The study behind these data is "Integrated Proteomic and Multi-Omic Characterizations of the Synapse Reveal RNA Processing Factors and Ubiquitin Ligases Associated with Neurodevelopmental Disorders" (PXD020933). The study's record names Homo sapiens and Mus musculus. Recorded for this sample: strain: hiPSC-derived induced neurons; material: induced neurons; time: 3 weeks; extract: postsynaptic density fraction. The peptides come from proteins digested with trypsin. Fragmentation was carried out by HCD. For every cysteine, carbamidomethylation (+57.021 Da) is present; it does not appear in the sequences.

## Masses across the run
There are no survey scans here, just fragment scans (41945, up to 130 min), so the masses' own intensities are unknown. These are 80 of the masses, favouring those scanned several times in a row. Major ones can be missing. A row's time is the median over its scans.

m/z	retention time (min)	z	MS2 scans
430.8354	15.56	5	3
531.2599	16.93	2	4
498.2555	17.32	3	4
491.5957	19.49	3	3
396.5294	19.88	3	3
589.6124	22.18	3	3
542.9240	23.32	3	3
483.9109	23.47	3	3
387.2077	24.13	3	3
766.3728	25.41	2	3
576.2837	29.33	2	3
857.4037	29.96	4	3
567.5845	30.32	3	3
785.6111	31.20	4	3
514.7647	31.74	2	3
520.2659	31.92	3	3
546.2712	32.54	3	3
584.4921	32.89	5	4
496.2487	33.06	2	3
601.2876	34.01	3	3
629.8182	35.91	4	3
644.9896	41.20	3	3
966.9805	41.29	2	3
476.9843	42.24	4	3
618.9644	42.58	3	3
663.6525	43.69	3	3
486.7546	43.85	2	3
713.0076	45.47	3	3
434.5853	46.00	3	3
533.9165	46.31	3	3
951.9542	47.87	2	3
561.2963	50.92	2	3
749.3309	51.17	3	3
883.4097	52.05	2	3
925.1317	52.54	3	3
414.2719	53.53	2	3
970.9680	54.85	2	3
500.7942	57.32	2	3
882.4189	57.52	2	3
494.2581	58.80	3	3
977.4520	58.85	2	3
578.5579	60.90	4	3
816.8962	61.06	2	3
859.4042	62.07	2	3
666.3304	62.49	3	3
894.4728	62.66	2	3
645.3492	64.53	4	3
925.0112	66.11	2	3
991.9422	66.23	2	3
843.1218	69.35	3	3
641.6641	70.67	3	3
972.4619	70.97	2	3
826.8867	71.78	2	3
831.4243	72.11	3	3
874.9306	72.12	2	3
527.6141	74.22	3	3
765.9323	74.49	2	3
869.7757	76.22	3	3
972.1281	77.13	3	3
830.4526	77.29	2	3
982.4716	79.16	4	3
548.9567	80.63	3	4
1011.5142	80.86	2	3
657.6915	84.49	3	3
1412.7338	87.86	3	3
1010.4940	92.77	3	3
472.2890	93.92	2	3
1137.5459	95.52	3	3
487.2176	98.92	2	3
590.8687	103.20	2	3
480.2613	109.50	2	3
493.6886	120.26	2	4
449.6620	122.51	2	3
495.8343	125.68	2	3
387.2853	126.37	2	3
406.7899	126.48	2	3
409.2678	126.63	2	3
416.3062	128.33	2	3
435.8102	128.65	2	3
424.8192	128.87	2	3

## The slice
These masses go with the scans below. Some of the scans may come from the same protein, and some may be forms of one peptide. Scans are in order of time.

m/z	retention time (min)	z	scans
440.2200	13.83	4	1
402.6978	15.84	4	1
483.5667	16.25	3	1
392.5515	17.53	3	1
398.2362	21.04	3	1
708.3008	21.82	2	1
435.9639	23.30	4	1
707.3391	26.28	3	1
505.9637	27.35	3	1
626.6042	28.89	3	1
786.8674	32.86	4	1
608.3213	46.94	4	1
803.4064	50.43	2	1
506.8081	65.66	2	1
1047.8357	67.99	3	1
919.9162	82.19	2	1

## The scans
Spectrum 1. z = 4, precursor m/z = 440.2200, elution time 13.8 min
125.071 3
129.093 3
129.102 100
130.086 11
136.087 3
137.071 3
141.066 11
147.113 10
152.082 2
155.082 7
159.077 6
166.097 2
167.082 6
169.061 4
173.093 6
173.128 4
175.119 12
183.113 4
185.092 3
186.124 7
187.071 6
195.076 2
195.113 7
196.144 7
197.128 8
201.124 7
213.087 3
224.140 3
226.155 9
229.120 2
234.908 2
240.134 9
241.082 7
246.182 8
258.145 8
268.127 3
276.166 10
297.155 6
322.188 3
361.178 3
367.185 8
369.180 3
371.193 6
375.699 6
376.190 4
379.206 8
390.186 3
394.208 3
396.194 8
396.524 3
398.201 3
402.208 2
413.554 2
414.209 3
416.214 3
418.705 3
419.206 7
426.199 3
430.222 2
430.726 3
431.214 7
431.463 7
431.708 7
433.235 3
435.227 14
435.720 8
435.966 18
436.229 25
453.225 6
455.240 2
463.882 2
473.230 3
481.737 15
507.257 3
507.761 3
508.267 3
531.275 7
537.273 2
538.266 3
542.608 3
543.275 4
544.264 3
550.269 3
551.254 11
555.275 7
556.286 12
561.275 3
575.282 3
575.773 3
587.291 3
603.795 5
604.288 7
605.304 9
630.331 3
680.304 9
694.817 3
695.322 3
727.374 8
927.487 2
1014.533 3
Marked peaks: 175.119 [y(1)] | 224.140 [b(2)-H2O] | 322.188 [y(2)] | 367.185 [y(10)+++] | 379.206 [y(3)] | 390.186 [b(7)-NH3++] | 396.194 [y(11)+++] | 418.705 [b(8)-NH3++] | 419.206 [y(4)-NH3] | 435.720 [p-H2O++++] | 435.966 [p-NH3++++] | 436.229 [y(4)] | 453.225 [y(8)++] | 473.230 [y(9)-NH3++] | 481.737 [y(9)++] | 531.275 [b(10)-NH3++] | 550.269 [y(10)++] | 551.254 [y(5)] | 555.275 [b(5)-NH3] | 680.304 [y(6)] | 694.817 [y(13)++] | 695.322 [y(13)++ iso1]
Best candidate: QLKSDSHGPKEDGGFR
Estimated confidence: 99%
Source protein: Cytoskeleton-associated protein 4 (CKAP4, Q07065)

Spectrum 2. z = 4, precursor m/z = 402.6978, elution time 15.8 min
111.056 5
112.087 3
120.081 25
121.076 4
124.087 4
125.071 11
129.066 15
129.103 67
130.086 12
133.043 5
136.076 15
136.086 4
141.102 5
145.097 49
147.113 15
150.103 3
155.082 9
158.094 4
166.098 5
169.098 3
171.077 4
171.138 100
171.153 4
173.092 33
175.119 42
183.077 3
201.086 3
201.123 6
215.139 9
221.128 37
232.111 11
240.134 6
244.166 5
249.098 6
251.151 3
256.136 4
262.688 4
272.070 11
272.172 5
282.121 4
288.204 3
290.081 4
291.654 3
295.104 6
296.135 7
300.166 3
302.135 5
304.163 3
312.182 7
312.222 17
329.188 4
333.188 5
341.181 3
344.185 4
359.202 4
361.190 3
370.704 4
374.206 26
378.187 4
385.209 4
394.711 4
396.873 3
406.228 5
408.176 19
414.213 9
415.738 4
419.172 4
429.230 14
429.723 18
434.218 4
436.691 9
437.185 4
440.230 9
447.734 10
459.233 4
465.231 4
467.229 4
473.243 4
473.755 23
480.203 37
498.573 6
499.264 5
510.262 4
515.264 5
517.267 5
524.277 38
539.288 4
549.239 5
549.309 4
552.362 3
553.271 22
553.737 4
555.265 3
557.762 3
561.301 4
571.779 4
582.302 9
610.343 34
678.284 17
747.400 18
Marked peaks: 112.087 [R-NH3 immonium] | 133.043 [C(cam) immonium] | 145.097 [a(2)] | 155.082 [b(2)-H2O] | 158.094 [y(1)-NH3] | 173.092 [b(2)] | 175.119 [y(1)] | 302.135 [b(3)] | 312.182 [y(2)] | 374.206 [y(6)++] | 429.723 [y(7)-NH3++] | 473.755 [y(8)++] | 515.264 [y(9)-H2O++] | 524.277 [y(9)++] | 610.343 [y(5)] | 747.400 [y(6)]
Best candidate: TAECVTAQHGLQHR
Estimated confidence: 99%
Source protein: Thrombospondin type-1 domain-containing protein 7B (THSD7B, Q9C0I4)

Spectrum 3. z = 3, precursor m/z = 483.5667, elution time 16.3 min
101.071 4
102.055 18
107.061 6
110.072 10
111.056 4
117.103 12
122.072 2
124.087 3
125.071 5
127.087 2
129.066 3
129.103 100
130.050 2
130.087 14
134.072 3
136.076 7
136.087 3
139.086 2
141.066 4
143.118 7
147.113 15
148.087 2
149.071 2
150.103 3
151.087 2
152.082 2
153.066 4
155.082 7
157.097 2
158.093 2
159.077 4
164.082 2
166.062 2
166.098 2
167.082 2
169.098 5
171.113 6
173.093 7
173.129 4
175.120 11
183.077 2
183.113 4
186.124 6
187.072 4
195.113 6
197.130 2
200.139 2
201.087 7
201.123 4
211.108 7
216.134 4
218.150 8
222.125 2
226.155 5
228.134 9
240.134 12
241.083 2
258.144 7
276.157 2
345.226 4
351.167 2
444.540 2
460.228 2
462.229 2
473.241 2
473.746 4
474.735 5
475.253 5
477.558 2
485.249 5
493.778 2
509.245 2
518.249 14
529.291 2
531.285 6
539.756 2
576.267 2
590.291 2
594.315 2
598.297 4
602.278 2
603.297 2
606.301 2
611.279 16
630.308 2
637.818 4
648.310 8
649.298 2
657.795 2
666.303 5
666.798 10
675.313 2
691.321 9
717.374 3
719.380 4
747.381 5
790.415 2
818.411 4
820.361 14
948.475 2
Marked peaks: 101.071 [Q immonium] | 102.055 [E immonium] | 158.093 [y(1)-NH3] | 175.120 [y(1)] | 200.139 [a(2)] | 211.108 [b(2)-NH3] | 228.134 [b(2)] | 345.226 [y(3)] | 474.735 [y(8)++] | 477.558 [p-H2O+++] | 509.245 [y(9)-H2O++] | 518.249 [y(9)++] | 531.285 [y(5)] | 602.278 [y(11)-H2O++] | 611.279 [y(11)++] | 666.303 [y(12)-H2O++] | 666.798 [y(12)-NH3++] | 675.313 [y(12)++] | 691.321 [y(6)] | 820.361 [y(7)] | 948.475 [y(8)]
Best candidate: VQADSKECGEGLR
Estimated confidence: 99%
Source protein: Thrombospondin type-1 domain-containing protein 7B (THSD7B, Q9C0I4)

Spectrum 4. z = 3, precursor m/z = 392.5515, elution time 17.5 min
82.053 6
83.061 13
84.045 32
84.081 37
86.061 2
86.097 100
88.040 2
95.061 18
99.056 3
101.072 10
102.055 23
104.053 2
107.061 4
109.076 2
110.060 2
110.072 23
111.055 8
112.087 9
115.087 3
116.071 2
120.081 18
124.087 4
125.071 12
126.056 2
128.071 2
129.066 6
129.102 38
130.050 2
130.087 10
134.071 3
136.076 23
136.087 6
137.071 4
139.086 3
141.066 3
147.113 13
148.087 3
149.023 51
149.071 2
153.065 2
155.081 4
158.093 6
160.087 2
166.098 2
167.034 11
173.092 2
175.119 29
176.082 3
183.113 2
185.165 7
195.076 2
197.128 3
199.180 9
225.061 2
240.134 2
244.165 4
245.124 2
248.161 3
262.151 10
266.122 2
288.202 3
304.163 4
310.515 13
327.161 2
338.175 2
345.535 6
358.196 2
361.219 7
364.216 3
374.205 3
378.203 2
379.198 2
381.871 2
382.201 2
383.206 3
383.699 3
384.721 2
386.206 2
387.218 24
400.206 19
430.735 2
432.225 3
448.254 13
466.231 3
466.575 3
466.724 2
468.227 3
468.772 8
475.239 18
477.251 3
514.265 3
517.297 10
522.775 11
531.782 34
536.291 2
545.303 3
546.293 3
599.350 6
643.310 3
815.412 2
Marked peaks: 84.045 [E-H2O immonium] | 86.097 [L/I immonium] | 102.055 [E immonium] | 112.087 [R-NH3 immonium] | 158.093 [y(1)-NH3] | 175.119 [y(1)] | 199.180 [a(2)] | 245.124 [y(2)-NH3] | 262.151 [y(2)] | 361.219 [y(3)] | 448.254 [y(4)] | 466.231 [y(8)-H2O++] | 466.724 [y(8)-NH3++] | 475.239 [y(8)++] | 522.775 [y(9)-H2O++] | 531.782 [y(9)++] | 599.350 [b(5)]
Best candidate: LLRSEESVSR
Estimated confidence: 99%
Source protein: Cytoskeleton-associated protein 4 (CKAP4, Q07065)

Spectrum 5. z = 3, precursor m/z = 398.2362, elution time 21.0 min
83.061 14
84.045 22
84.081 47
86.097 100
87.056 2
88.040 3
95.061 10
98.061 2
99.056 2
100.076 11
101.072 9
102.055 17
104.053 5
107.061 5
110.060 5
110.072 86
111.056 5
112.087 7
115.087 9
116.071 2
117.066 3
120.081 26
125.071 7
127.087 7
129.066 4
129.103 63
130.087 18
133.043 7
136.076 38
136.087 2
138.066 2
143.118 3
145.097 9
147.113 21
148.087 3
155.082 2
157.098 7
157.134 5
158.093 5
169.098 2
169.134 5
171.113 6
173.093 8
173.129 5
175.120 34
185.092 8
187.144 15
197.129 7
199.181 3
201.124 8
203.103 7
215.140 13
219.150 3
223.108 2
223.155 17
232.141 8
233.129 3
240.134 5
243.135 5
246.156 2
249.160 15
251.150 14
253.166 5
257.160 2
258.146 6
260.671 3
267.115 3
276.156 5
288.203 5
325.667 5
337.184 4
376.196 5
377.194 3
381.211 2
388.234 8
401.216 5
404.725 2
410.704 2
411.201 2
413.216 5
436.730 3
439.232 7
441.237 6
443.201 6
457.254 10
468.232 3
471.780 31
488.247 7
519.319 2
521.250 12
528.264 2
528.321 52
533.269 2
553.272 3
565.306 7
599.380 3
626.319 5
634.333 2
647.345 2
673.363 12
Marked peaks: 86.097 [L/I immonium] | 87.056 [N immonium] | 110.072 [H immonium] | 112.087 [R-NH3 immonium] | 158.093 [y(1)-NH3] | 175.120 [y(1)] | 223.155 [a(2)] | 251.150 [b(2)] | 260.671 [b(4)++] | 337.184 [y(6)++] | 376.196 [y(3)] | 471.780 [y(8)++] | 519.319 [y(9)-H2O++] | 528.321 [y(9)++] | 599.380 [b(5)-H2O] | 673.363 [y(6)]
Best candidate: HLLRPSLNSR
Estimated confidence: 99%
Source protein: Thrombospondin type-1 domain-containing protein 7B (THSD7B, Q9C0I4)

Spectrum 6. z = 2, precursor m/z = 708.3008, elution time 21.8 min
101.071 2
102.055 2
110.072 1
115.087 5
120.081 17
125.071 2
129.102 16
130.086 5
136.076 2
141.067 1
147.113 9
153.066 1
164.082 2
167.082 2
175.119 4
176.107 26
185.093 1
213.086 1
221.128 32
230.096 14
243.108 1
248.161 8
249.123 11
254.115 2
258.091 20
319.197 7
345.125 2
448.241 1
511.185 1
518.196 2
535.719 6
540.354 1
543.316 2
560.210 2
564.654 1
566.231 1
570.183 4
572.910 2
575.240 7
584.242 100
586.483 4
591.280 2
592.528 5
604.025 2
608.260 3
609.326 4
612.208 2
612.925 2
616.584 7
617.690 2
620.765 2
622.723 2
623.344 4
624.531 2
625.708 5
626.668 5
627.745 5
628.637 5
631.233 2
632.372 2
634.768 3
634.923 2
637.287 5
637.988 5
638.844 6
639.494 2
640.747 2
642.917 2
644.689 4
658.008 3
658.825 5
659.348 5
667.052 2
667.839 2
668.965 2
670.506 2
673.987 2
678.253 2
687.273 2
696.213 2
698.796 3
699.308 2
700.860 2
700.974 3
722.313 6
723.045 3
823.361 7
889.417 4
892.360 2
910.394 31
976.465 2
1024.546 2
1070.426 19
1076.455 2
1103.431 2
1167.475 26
Marked peaks: 102.055 [E immonium] | 120.081 [F immonium] | 129.102 [y(1)-H2O] | 130.086 [y(1)-NH3] | 147.113 [y(1)] | 221.128 [a(2)] | 230.096 [internal PC-CO] | 248.161 [y(2)] | 249.123 [b(2)] | 258.091 [internal PC] | 319.197 [y(3)] | 345.125 [internal PCS] | 448.241 [y(4)] | 535.719 [y(9)++] | 560.210 [internal PCSTN] | 584.242 [y(10)++] | 634.768 [y(11)++] | 722.313 [y(6)] | 823.361 [y(7)] | 910.394 [y(8)] | 1070.426 [y(9)] | 1167.475 [y(10)]
Best candidate: FTPCSTNCEATK
Estimated confidence: 99%
Source protein: Thrombospondin type-1 domain-containing protein 7B (THSD7B, Q9C0I4)

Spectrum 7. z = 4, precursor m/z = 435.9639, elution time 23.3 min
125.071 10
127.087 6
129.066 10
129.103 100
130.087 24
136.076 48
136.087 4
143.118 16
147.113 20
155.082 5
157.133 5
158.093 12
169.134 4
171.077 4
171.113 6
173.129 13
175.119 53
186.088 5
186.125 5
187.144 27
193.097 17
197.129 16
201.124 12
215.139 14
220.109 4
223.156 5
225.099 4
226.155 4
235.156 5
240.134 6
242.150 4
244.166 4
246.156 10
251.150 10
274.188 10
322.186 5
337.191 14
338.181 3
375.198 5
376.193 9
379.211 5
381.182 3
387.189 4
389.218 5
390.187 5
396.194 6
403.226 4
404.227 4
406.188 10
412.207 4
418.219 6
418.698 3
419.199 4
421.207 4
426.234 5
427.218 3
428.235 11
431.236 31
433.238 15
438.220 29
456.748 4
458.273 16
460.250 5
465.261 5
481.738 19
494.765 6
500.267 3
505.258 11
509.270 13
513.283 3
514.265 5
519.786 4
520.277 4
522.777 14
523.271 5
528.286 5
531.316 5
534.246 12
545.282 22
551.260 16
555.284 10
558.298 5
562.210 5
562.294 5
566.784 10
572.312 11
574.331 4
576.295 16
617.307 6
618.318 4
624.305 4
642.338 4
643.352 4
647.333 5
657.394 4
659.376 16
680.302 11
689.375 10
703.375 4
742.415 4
Compared with scan 1, the neutral mass is about 17.02 Da lighter. Shared peaks include scan 1's y(1), y(2), y(3), y(5), y(6), y(9)++ and y(11)+++.
Marked peaks: 158.093 [y(1)-NH3] | 175.119 [y(1)] | 197.129 [a(2)] | 322.186 [y(2)] | 379.211 [y(3)] | 381.182 [b(7)-H2O++] | 390.187 [b(7)++] | 396.194 [y(11)+++] | 418.219 [y(4)-H2O] | 418.698 [b(8)++] | 419.199 [y(4)-NH3] | 481.738 [y(9)++] | 551.260 [y(5)] | 555.284 [b(5)] | 624.305 [b(6)-H2O] | 680.302 [y(6)]
Best candidate: [Gln->pyro-Glu]-QLKSDSHGPKEDGGFR
Estimated confidence: 99%
Source protein: Cytoskeleton-associated protein 4 (CKAP4, Q07065)

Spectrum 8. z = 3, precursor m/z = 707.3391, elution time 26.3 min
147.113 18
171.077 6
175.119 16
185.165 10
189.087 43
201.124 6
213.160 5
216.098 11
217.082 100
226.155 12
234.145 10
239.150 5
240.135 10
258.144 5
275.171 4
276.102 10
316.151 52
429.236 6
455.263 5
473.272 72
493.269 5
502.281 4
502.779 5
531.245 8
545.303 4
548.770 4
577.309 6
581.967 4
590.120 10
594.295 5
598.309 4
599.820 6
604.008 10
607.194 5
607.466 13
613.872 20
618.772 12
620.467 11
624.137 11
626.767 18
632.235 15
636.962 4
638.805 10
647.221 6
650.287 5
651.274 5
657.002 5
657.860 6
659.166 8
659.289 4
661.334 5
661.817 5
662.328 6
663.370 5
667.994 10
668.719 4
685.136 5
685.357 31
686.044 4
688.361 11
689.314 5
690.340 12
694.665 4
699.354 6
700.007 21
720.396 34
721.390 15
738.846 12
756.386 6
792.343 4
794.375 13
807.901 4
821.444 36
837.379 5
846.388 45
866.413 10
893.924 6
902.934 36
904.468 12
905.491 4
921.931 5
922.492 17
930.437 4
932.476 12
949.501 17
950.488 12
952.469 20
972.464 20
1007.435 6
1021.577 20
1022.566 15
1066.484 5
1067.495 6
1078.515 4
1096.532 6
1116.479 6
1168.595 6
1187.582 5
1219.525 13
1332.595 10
Marked peaks: 147.113 [y(1)] | 185.165 [internal VL-CO] | 189.087 [a(2)] | 201.124 [internal LS] | 213.160 [internal VL] | 216.098 [internal SQ] | 217.082 [b(2)] | 258.144 [y(2)-NH3] | 275.171 [y(2)] | 316.151 [b(3)] | 429.236 [b(4)] | 455.263 [y(4)-H2O] | 473.272 [y(4)] | 594.295 [y(11)++] | 685.357 [y(6)] | 738.846 [y(14)++] | 756.386 [y(7)] | 837.379 [y(16)-H2O++] | 846.388 [y(16)++] | 893.924 [y(17)-H2O++] | 902.934 [y(17)++] | 952.469 [y(18)++] | 972.464 [y(9)] | 1187.582 [y(11)]
Best candidate: SEVLSQSSDSKSEAPDPTQK
Estimated confidence: 99%
Source protein: Isoform 3 of Mitogen-activated protein kinase kinase kinase kinase 4 (MAP4K4, O95819-3) (or a close relative)

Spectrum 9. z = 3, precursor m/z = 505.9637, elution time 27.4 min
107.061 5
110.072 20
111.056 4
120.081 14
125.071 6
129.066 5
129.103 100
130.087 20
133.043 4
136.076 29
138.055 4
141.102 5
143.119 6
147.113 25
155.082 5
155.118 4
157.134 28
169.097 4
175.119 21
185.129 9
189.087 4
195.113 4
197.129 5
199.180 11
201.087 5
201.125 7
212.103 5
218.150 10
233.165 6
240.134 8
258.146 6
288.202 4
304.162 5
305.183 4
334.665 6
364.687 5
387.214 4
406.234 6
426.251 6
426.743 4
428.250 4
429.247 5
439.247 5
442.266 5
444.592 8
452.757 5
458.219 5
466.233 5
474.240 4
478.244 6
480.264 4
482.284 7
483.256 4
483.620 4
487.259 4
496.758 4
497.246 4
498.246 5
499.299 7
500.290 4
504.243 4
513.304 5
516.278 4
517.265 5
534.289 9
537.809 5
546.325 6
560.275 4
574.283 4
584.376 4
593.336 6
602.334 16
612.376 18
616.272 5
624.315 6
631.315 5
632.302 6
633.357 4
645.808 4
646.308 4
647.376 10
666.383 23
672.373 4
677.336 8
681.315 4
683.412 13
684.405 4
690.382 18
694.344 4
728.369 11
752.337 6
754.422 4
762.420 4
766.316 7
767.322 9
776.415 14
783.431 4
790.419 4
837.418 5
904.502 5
Marked peaks: 129.103 [y(1)-H2O] | 130.087 [y(1)-NH3] | 147.113 [y(1)] | 157.134 [a(2)] | 185.129 [b(2)] | 201.125 [y(2)-NH3] | 218.150 [y(2)] | 305.183 [y(3)] | 406.234 [y(4)] | 426.251 [b(8)-H2O++] | 426.743 [b(8)-NH3++] | 428.250 [internal KEAV] | 442.266 [b(4)] | 444.592 [y(12)+++] | 452.757 [y(8)++] | 482.284 [y(13)+++] | 500.290 [p-NH3+++] | 513.304 [b(5)] | 516.278 [y(5)-H2O] | 517.265 [y(5)-NH3] | 534.289 [y(5)] | 537.809 [y(10)++] | 584.376 [a(6)] | 602.334 [y(11)++] | 612.376 [b(6)] | 647.376 [y(6)] | 666.383 [y(12)++] | 776.415 [y(7)]
Best candidate: ALKEAVKEIQTSAK
Estimated confidence: 99%
Source protein: Cytoskeleton-associated protein 4 (CKAP4, Q07065)

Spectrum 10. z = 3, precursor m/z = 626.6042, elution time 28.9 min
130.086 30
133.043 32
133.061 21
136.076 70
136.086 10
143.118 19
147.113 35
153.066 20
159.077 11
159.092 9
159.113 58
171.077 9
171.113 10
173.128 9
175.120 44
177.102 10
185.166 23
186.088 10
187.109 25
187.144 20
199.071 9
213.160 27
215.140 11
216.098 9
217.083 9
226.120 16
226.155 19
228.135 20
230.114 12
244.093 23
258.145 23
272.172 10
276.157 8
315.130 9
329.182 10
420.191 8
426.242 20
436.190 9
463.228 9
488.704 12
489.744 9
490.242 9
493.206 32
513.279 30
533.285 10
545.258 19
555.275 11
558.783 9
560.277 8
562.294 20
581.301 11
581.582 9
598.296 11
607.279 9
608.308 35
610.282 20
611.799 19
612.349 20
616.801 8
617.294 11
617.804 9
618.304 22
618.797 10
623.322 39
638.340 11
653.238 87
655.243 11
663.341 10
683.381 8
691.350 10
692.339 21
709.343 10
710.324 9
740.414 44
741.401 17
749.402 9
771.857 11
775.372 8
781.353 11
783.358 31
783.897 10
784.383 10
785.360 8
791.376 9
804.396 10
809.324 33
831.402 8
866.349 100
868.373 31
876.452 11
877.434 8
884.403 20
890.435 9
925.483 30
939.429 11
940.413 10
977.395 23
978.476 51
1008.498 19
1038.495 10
Marked peaks: 130.086 [y(1)-NH3] | 133.043 [C(cam) immonium] | 136.076 [Y immonium] | 147.113 [y(1)] | 226.155 [b(2)] | 258.145 [y(2)-H2O] | 276.157 [y(2)] | 436.190 [y(3)] | 488.704 [y(9)-H2O++] | 493.206 [y(4)] | 623.322 [b(5)] | 653.238 [y(5)] | 783.358 [b(6)] | 809.324 [y(7)] | 866.349 [y(8)] | 884.403 [b(7)] | 977.395 [y(9)-NH3]
Best candidate: KPFSYCTQGGVCGCEK
Estimated confidence: 99%
Source protein: Thrombospondin type-1 domain-containing protein 7B (THSD7B, Q9C0I4)

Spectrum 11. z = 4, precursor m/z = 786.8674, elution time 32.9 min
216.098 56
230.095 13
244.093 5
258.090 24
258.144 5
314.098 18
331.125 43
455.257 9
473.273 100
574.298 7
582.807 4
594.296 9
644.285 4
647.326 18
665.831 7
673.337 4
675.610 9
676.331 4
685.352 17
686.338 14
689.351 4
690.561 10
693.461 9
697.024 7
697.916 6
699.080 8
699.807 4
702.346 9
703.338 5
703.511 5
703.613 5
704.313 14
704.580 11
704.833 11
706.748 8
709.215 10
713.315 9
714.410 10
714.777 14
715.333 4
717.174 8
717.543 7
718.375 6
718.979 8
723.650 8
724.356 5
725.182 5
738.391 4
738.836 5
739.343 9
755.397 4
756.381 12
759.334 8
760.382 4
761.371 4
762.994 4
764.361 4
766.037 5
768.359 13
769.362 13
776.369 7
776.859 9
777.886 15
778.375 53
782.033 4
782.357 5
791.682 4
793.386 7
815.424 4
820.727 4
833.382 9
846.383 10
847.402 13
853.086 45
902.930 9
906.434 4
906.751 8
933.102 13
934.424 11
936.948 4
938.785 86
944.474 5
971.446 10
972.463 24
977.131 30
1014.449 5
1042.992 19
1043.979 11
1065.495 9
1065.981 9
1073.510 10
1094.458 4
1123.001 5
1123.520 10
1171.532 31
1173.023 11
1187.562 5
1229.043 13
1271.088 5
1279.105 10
Against scan 8, this peptide measures about 1024.45 Da heavier. Recurring here: scan 8's y(4), y(6), y(7), y(9), y(11)++, y(14)++, y(16)++ and y(17)++.
Marked peaks: 216.098 [b(2)] | 230.095 [internal PC-CO] | 244.093 [internal QD] | 258.090 [internal PC] | 258.144 [y(2)-NH3] | 314.098 [b(3)-NH3] | 331.125 [b(3)] | 455.257 [y(4)-H2O] | 473.273 [y(4)] | 594.296 [y(11)++] | 685.352 [y(6)] | 738.391 [y(7)-H2O] | 738.836 [y(14)++] | 756.381 [y(7)] | 782.357 [p-H2O++++] | 820.727 [y(23)+++] | 846.383 [y(16)++] | 853.086 [y(24)+++] | 902.930 [y(17)++] | 906.434 [y(25)+++] | 938.785 [y(26)+++] | 972.463 [y(9)] | 977.131 [y(27)+++] | 1014.449 [b(19)-NH3++] | 1094.458 [b(10)-H2O] | 1279.105 [y(24)++]
Best candidate: SQDPCPPSRSEVLSQSSDSKSEAPDPTQK
Estimated confidence: 90%
Source protein: Isoform 3 of Mitogen-activated protein kinase kinase kinase kinase 4 (MAP4K4, O95819-3) (or a close relative)

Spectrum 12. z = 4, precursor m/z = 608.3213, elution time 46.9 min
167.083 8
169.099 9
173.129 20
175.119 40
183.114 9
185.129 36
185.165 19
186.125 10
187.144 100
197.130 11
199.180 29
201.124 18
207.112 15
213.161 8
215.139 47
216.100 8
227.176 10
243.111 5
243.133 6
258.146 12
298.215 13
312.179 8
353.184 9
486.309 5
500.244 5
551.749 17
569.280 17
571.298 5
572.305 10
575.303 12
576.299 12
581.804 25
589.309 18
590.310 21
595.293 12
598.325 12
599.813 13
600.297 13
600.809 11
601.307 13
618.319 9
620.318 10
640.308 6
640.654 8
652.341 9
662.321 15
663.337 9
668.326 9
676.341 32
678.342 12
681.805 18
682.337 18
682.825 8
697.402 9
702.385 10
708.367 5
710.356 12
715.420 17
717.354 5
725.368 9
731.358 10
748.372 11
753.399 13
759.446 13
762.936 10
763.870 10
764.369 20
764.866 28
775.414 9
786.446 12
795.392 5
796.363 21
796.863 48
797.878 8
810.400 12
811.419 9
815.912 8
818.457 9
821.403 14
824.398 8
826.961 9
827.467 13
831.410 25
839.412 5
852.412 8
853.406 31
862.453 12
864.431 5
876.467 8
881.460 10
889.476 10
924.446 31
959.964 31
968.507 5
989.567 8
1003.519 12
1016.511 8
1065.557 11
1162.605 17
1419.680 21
Marked peaks: 175.119 [y(1)] | 187.144 [a(2)] | 197.130 [b(2)-H2O] | 215.139 [b(2)] | 298.215 [internal ILA] | 312.179 [y(2)] | 569.280 [y(4)] | 581.804 [y(10)++] | 640.308 [y(18)+++] | 710.356 [y(12)++] | 753.399 [y(6)] | 775.414 [b(16)++] | 831.410 [y(15)++] | 864.431 [y(7)-NH3] | 881.460 [y(7)] | 924.446 [y(17)++] | 959.964 [y(18)++] | 968.507 [y(8)] | 1016.511 [y(19)++] | 1065.557 [y(9)] | 1162.605 [y(10)] | 1419.680 [y(12)]
Best candidate: TILALAGEGGKPCPPSQALQEHR
Estimated confidence: 99%
Source protein: Thrombospondin type-1 domain-containing protein 7B (THSD7B, Q9C0I4)

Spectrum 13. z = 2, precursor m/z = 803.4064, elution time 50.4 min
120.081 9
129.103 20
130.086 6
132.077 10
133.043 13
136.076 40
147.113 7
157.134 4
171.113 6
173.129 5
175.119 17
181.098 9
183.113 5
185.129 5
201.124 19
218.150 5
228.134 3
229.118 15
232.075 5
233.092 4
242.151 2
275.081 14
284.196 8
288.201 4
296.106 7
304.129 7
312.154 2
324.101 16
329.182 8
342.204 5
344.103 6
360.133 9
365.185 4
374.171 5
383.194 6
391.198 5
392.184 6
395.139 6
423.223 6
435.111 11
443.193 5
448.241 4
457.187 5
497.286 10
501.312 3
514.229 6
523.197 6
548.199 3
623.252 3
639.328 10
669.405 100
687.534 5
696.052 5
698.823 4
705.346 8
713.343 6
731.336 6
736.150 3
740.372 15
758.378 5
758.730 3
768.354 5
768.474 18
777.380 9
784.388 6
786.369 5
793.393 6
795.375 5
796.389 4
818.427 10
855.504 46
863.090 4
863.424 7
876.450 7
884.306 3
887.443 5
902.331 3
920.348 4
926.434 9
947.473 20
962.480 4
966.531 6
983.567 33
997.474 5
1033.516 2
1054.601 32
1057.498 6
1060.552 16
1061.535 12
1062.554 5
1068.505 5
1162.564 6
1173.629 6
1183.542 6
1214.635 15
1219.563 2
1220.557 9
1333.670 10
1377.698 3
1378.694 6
Marked peaks: 133.043 [C(cam) immonium] | 136.076 [Y immonium] | 175.119 [y(1)] | 201.124 [a(2)] | 229.118 [b(2)] | 288.201 [y(2)] | 360.133 [internal CAQ] | 374.171 [b(3)-H2O] | 392.184 [b(3)] | 395.139 [internal YCA] | 501.312 [y(5)] | 523.197 [internal YCAQ] | 623.252 [b(5)] | 669.405 [y(7)] | 768.474 [y(8)] | 855.504 [y(9)] | 966.531 [y(10)-NH3] | 983.567 [y(10)] | 1054.601 [y(11)] | 1214.635 [y(12)] | 1377.698 [y(13)]
Best candidate: EVYCAQSVPAAAALR
Estimated confidence: 99%
Source protein: Thrombospondin type-1 domain-containing protein 7B (THSD7B, Q9C0I4)

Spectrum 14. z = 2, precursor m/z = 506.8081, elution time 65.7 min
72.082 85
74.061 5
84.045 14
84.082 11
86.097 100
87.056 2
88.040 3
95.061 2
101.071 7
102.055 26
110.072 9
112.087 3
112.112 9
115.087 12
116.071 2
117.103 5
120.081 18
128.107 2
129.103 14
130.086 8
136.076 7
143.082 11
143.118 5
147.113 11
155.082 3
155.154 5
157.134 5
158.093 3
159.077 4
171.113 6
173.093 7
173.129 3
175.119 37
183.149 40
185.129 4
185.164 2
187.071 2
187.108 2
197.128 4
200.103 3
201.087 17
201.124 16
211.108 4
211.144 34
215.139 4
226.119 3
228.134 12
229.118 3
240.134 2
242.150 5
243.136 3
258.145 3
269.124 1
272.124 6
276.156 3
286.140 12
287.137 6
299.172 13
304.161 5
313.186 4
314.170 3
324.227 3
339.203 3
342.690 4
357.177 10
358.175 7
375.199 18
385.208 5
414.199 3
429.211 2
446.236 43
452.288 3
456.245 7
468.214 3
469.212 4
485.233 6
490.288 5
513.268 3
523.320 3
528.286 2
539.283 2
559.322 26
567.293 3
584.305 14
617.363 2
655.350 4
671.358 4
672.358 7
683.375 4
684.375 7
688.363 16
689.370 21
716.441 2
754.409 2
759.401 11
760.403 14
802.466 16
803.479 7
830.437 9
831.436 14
Marked peaks: 74.061 [T immonium] | 84.045 [E-H2O immonium] | 84.082 [K-NH3 immonium] | 86.097 [L/I immonium] | 101.071 [Q immonium] | 102.055 [E immonium] | 112.112 [a(1)] | 129.103 [y(1)-H2O] | 130.086 [y(1)-NH3] | 147.113 [y(1)] | 183.149 [a(2)] | 211.144 [b(2)] | 258.145 [y(2)-H2O] | 276.156 [y(2)] | 313.186 [internal ALQ] | 324.227 [b(3)] | 452.288 [b(4)] | 490.288 [y(4)] | 523.320 [b(5)] | 672.358 [y(6)-NH3] | 802.466 [y(7)]
Best candidate: [Delta:H(2)C(2)]-LALQALTEK
Estimated confidence: 70%
Source protein: Cytoskeleton-associated protein 4 (CKAP4, Q07065), if the peptide is right

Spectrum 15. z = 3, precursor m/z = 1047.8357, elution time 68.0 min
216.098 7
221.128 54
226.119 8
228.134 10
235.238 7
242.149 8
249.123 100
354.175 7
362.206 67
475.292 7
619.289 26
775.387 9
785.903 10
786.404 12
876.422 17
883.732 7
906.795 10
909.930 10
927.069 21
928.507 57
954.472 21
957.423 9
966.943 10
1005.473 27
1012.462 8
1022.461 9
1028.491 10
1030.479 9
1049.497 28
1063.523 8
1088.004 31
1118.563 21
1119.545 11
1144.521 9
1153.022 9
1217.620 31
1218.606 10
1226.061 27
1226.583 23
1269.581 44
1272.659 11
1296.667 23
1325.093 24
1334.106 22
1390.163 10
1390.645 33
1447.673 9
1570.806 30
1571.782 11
Marked peaks: 216.098 [internal QS] | 221.128 [a(2)] | 226.119 [internal PQ] | 228.134 [internal QV] | 242.149 [internal IQ] | 249.123 [b(2)] | 354.175 [internal PQQ] | 362.206 [b(3)] | 475.292 [b(4)] | 619.289 [y(6)] | 775.387 [y(7)] | 785.903 [y(14)++] | 786.404 [y(14)++ iso1] | 876.422 [y(8)] | 966.943 [y(17)++] | 1005.473 [y(9)] | 1022.461 [y(18)-NH3++] | 1063.523 [b(9)-NH3] | 1088.004 [y(19)++] | 1118.563 [y(10)] | 1217.620 [y(11)] | 1226.061 [y(21)++] | 1269.581 [y(22)++] | 1325.093 [y(23)-NH3++] | 1390.163 [b(23)++] | 1570.806 [y(14)]
Best candidate: TFIIQSFENQDSCPQQVLETRPCTGGK via the M+1 peak
Estimated confidence: 90%
Alternative assignments: TFIIQ[Deamidated]SFENQDSCPQQVLETRPCTGGK, probability 10%
A deamidated peptide is hard to tell from a heavier isotope of the unmodified one.
Source protein: Thrombospondin type-1 domain-containing protein 7B (THSD7B, Q9C0I4)

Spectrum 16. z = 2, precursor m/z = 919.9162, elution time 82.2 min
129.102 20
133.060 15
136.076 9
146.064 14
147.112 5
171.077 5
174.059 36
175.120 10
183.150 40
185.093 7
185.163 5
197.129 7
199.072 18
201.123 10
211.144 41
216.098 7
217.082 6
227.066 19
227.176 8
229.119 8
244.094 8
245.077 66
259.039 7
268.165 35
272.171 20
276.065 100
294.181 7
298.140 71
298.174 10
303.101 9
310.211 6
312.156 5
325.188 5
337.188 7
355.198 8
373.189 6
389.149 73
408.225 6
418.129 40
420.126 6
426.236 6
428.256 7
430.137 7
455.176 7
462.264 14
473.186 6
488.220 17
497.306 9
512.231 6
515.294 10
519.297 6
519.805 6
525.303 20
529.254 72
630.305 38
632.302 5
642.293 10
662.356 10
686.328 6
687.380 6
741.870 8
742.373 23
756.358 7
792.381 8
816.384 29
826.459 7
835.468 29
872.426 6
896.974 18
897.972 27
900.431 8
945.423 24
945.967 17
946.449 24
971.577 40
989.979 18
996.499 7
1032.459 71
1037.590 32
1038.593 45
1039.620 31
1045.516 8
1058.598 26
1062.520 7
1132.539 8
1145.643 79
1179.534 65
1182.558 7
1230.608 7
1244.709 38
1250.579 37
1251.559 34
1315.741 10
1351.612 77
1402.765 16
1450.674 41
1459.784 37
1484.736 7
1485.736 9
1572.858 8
Marked peaks: 175.120 [y(1)] | 272.171 [y(2)] | 276.065 [b(2)] | 373.189 [internal CIV] | 389.149 [b(3)] | 488.220 [b(4)] | 512.231 [y(4)-NH3] | 529.254 [y(4)] | 630.305 [y(5)] | 642.293 [b(6)-H2O] | 816.384 [y(6)] | 945.423 [y(7)] | 1032.459 [y(8)] | 1179.534 [y(9)] | 1250.579 [y(10)] | 1351.612 [y(11)] | 1450.674 [y(12)]
Best candidate: DCIVTAFSEWTPCPR
Estimated confidence: 85%
Alternative assignments: DCLVTAFSEWTPCPR, probability 15%
These differ only by I and L, which have the same mass.
Source protein: Thrombospondin type-1 domain-containing protein 7B (THSD7B, Q9C0I4)

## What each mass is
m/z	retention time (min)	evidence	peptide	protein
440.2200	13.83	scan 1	QLKSDSHGPKEDGGFR	CKAP4
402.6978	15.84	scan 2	TAECVTAQHGLQHR	THSD7B
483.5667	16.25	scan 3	VQADSKECGEGLR	THSD7B
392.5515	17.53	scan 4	LLRSEESVSR	CKAP4
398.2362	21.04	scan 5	HLLRPSLNSR	THSD7B
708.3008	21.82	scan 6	FTPCSTNCEATK	THSD7B
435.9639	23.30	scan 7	[Gln->pyro-Glu]-QLKSDSHGPKEDGGFR	CKAP4
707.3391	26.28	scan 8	SEVLSQSSDSKSEAPDPTQK	MAP4K4 (or a close relative)
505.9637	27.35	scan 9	ALKEAVKEIQTSAK	CKAP4
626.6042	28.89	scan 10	KPFSYCTQGGVCGCEK	THSD7B
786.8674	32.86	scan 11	SQDPCPPSRSEVLSQSSDSKSEAPDPTQK	MAP4K4 (or a close relative)
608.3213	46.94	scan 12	TILALAGEGGKPCPPSQALQEHR	THSD7B
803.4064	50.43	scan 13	EVYCAQSVPAAAALR	THSD7B
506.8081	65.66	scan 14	[Delta:H(2)C(2)]-LALQALTEK (uncertain)	CKAP4, if the peptide is right
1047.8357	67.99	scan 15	TFIIQSFENQDSCPQQVLETRPCTGGK via the M+1 peak	THSD7B
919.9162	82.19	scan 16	DCIVTAFSEWTPCPR	THSD7B

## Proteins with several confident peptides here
- Scans 1, 4, 7 and 9: 3 peptides of Cytoskeleton-associated protein 4 (CKAP4, Q07065). These scans cover residues 288-301, 356-365 and 379-394 of its 602 residues. Scan 14 may belong here too.
- Scans 2, 3, 5, 6, 10, 12, 13, 15 and 16: 9 peptides of Thrombospondin type-1 domain-containing protein 7B (THSD7B, Q9C0I4). These scans cover residues 128-141, 439-453, 631-653, 737-751, 880-891, 952-964, 1154-1163, 1403-1429 and 1479-1494 of its 1606 residues.
- Scans 8 and 11: 2 peptides of Isoform 3 of Mitogen-activated protein kinase kinase kinase kinase 4 (MAP4K4, O95819-3). These scans cover residues 658-686 of its 1320 residues. Each could also come from a close relative.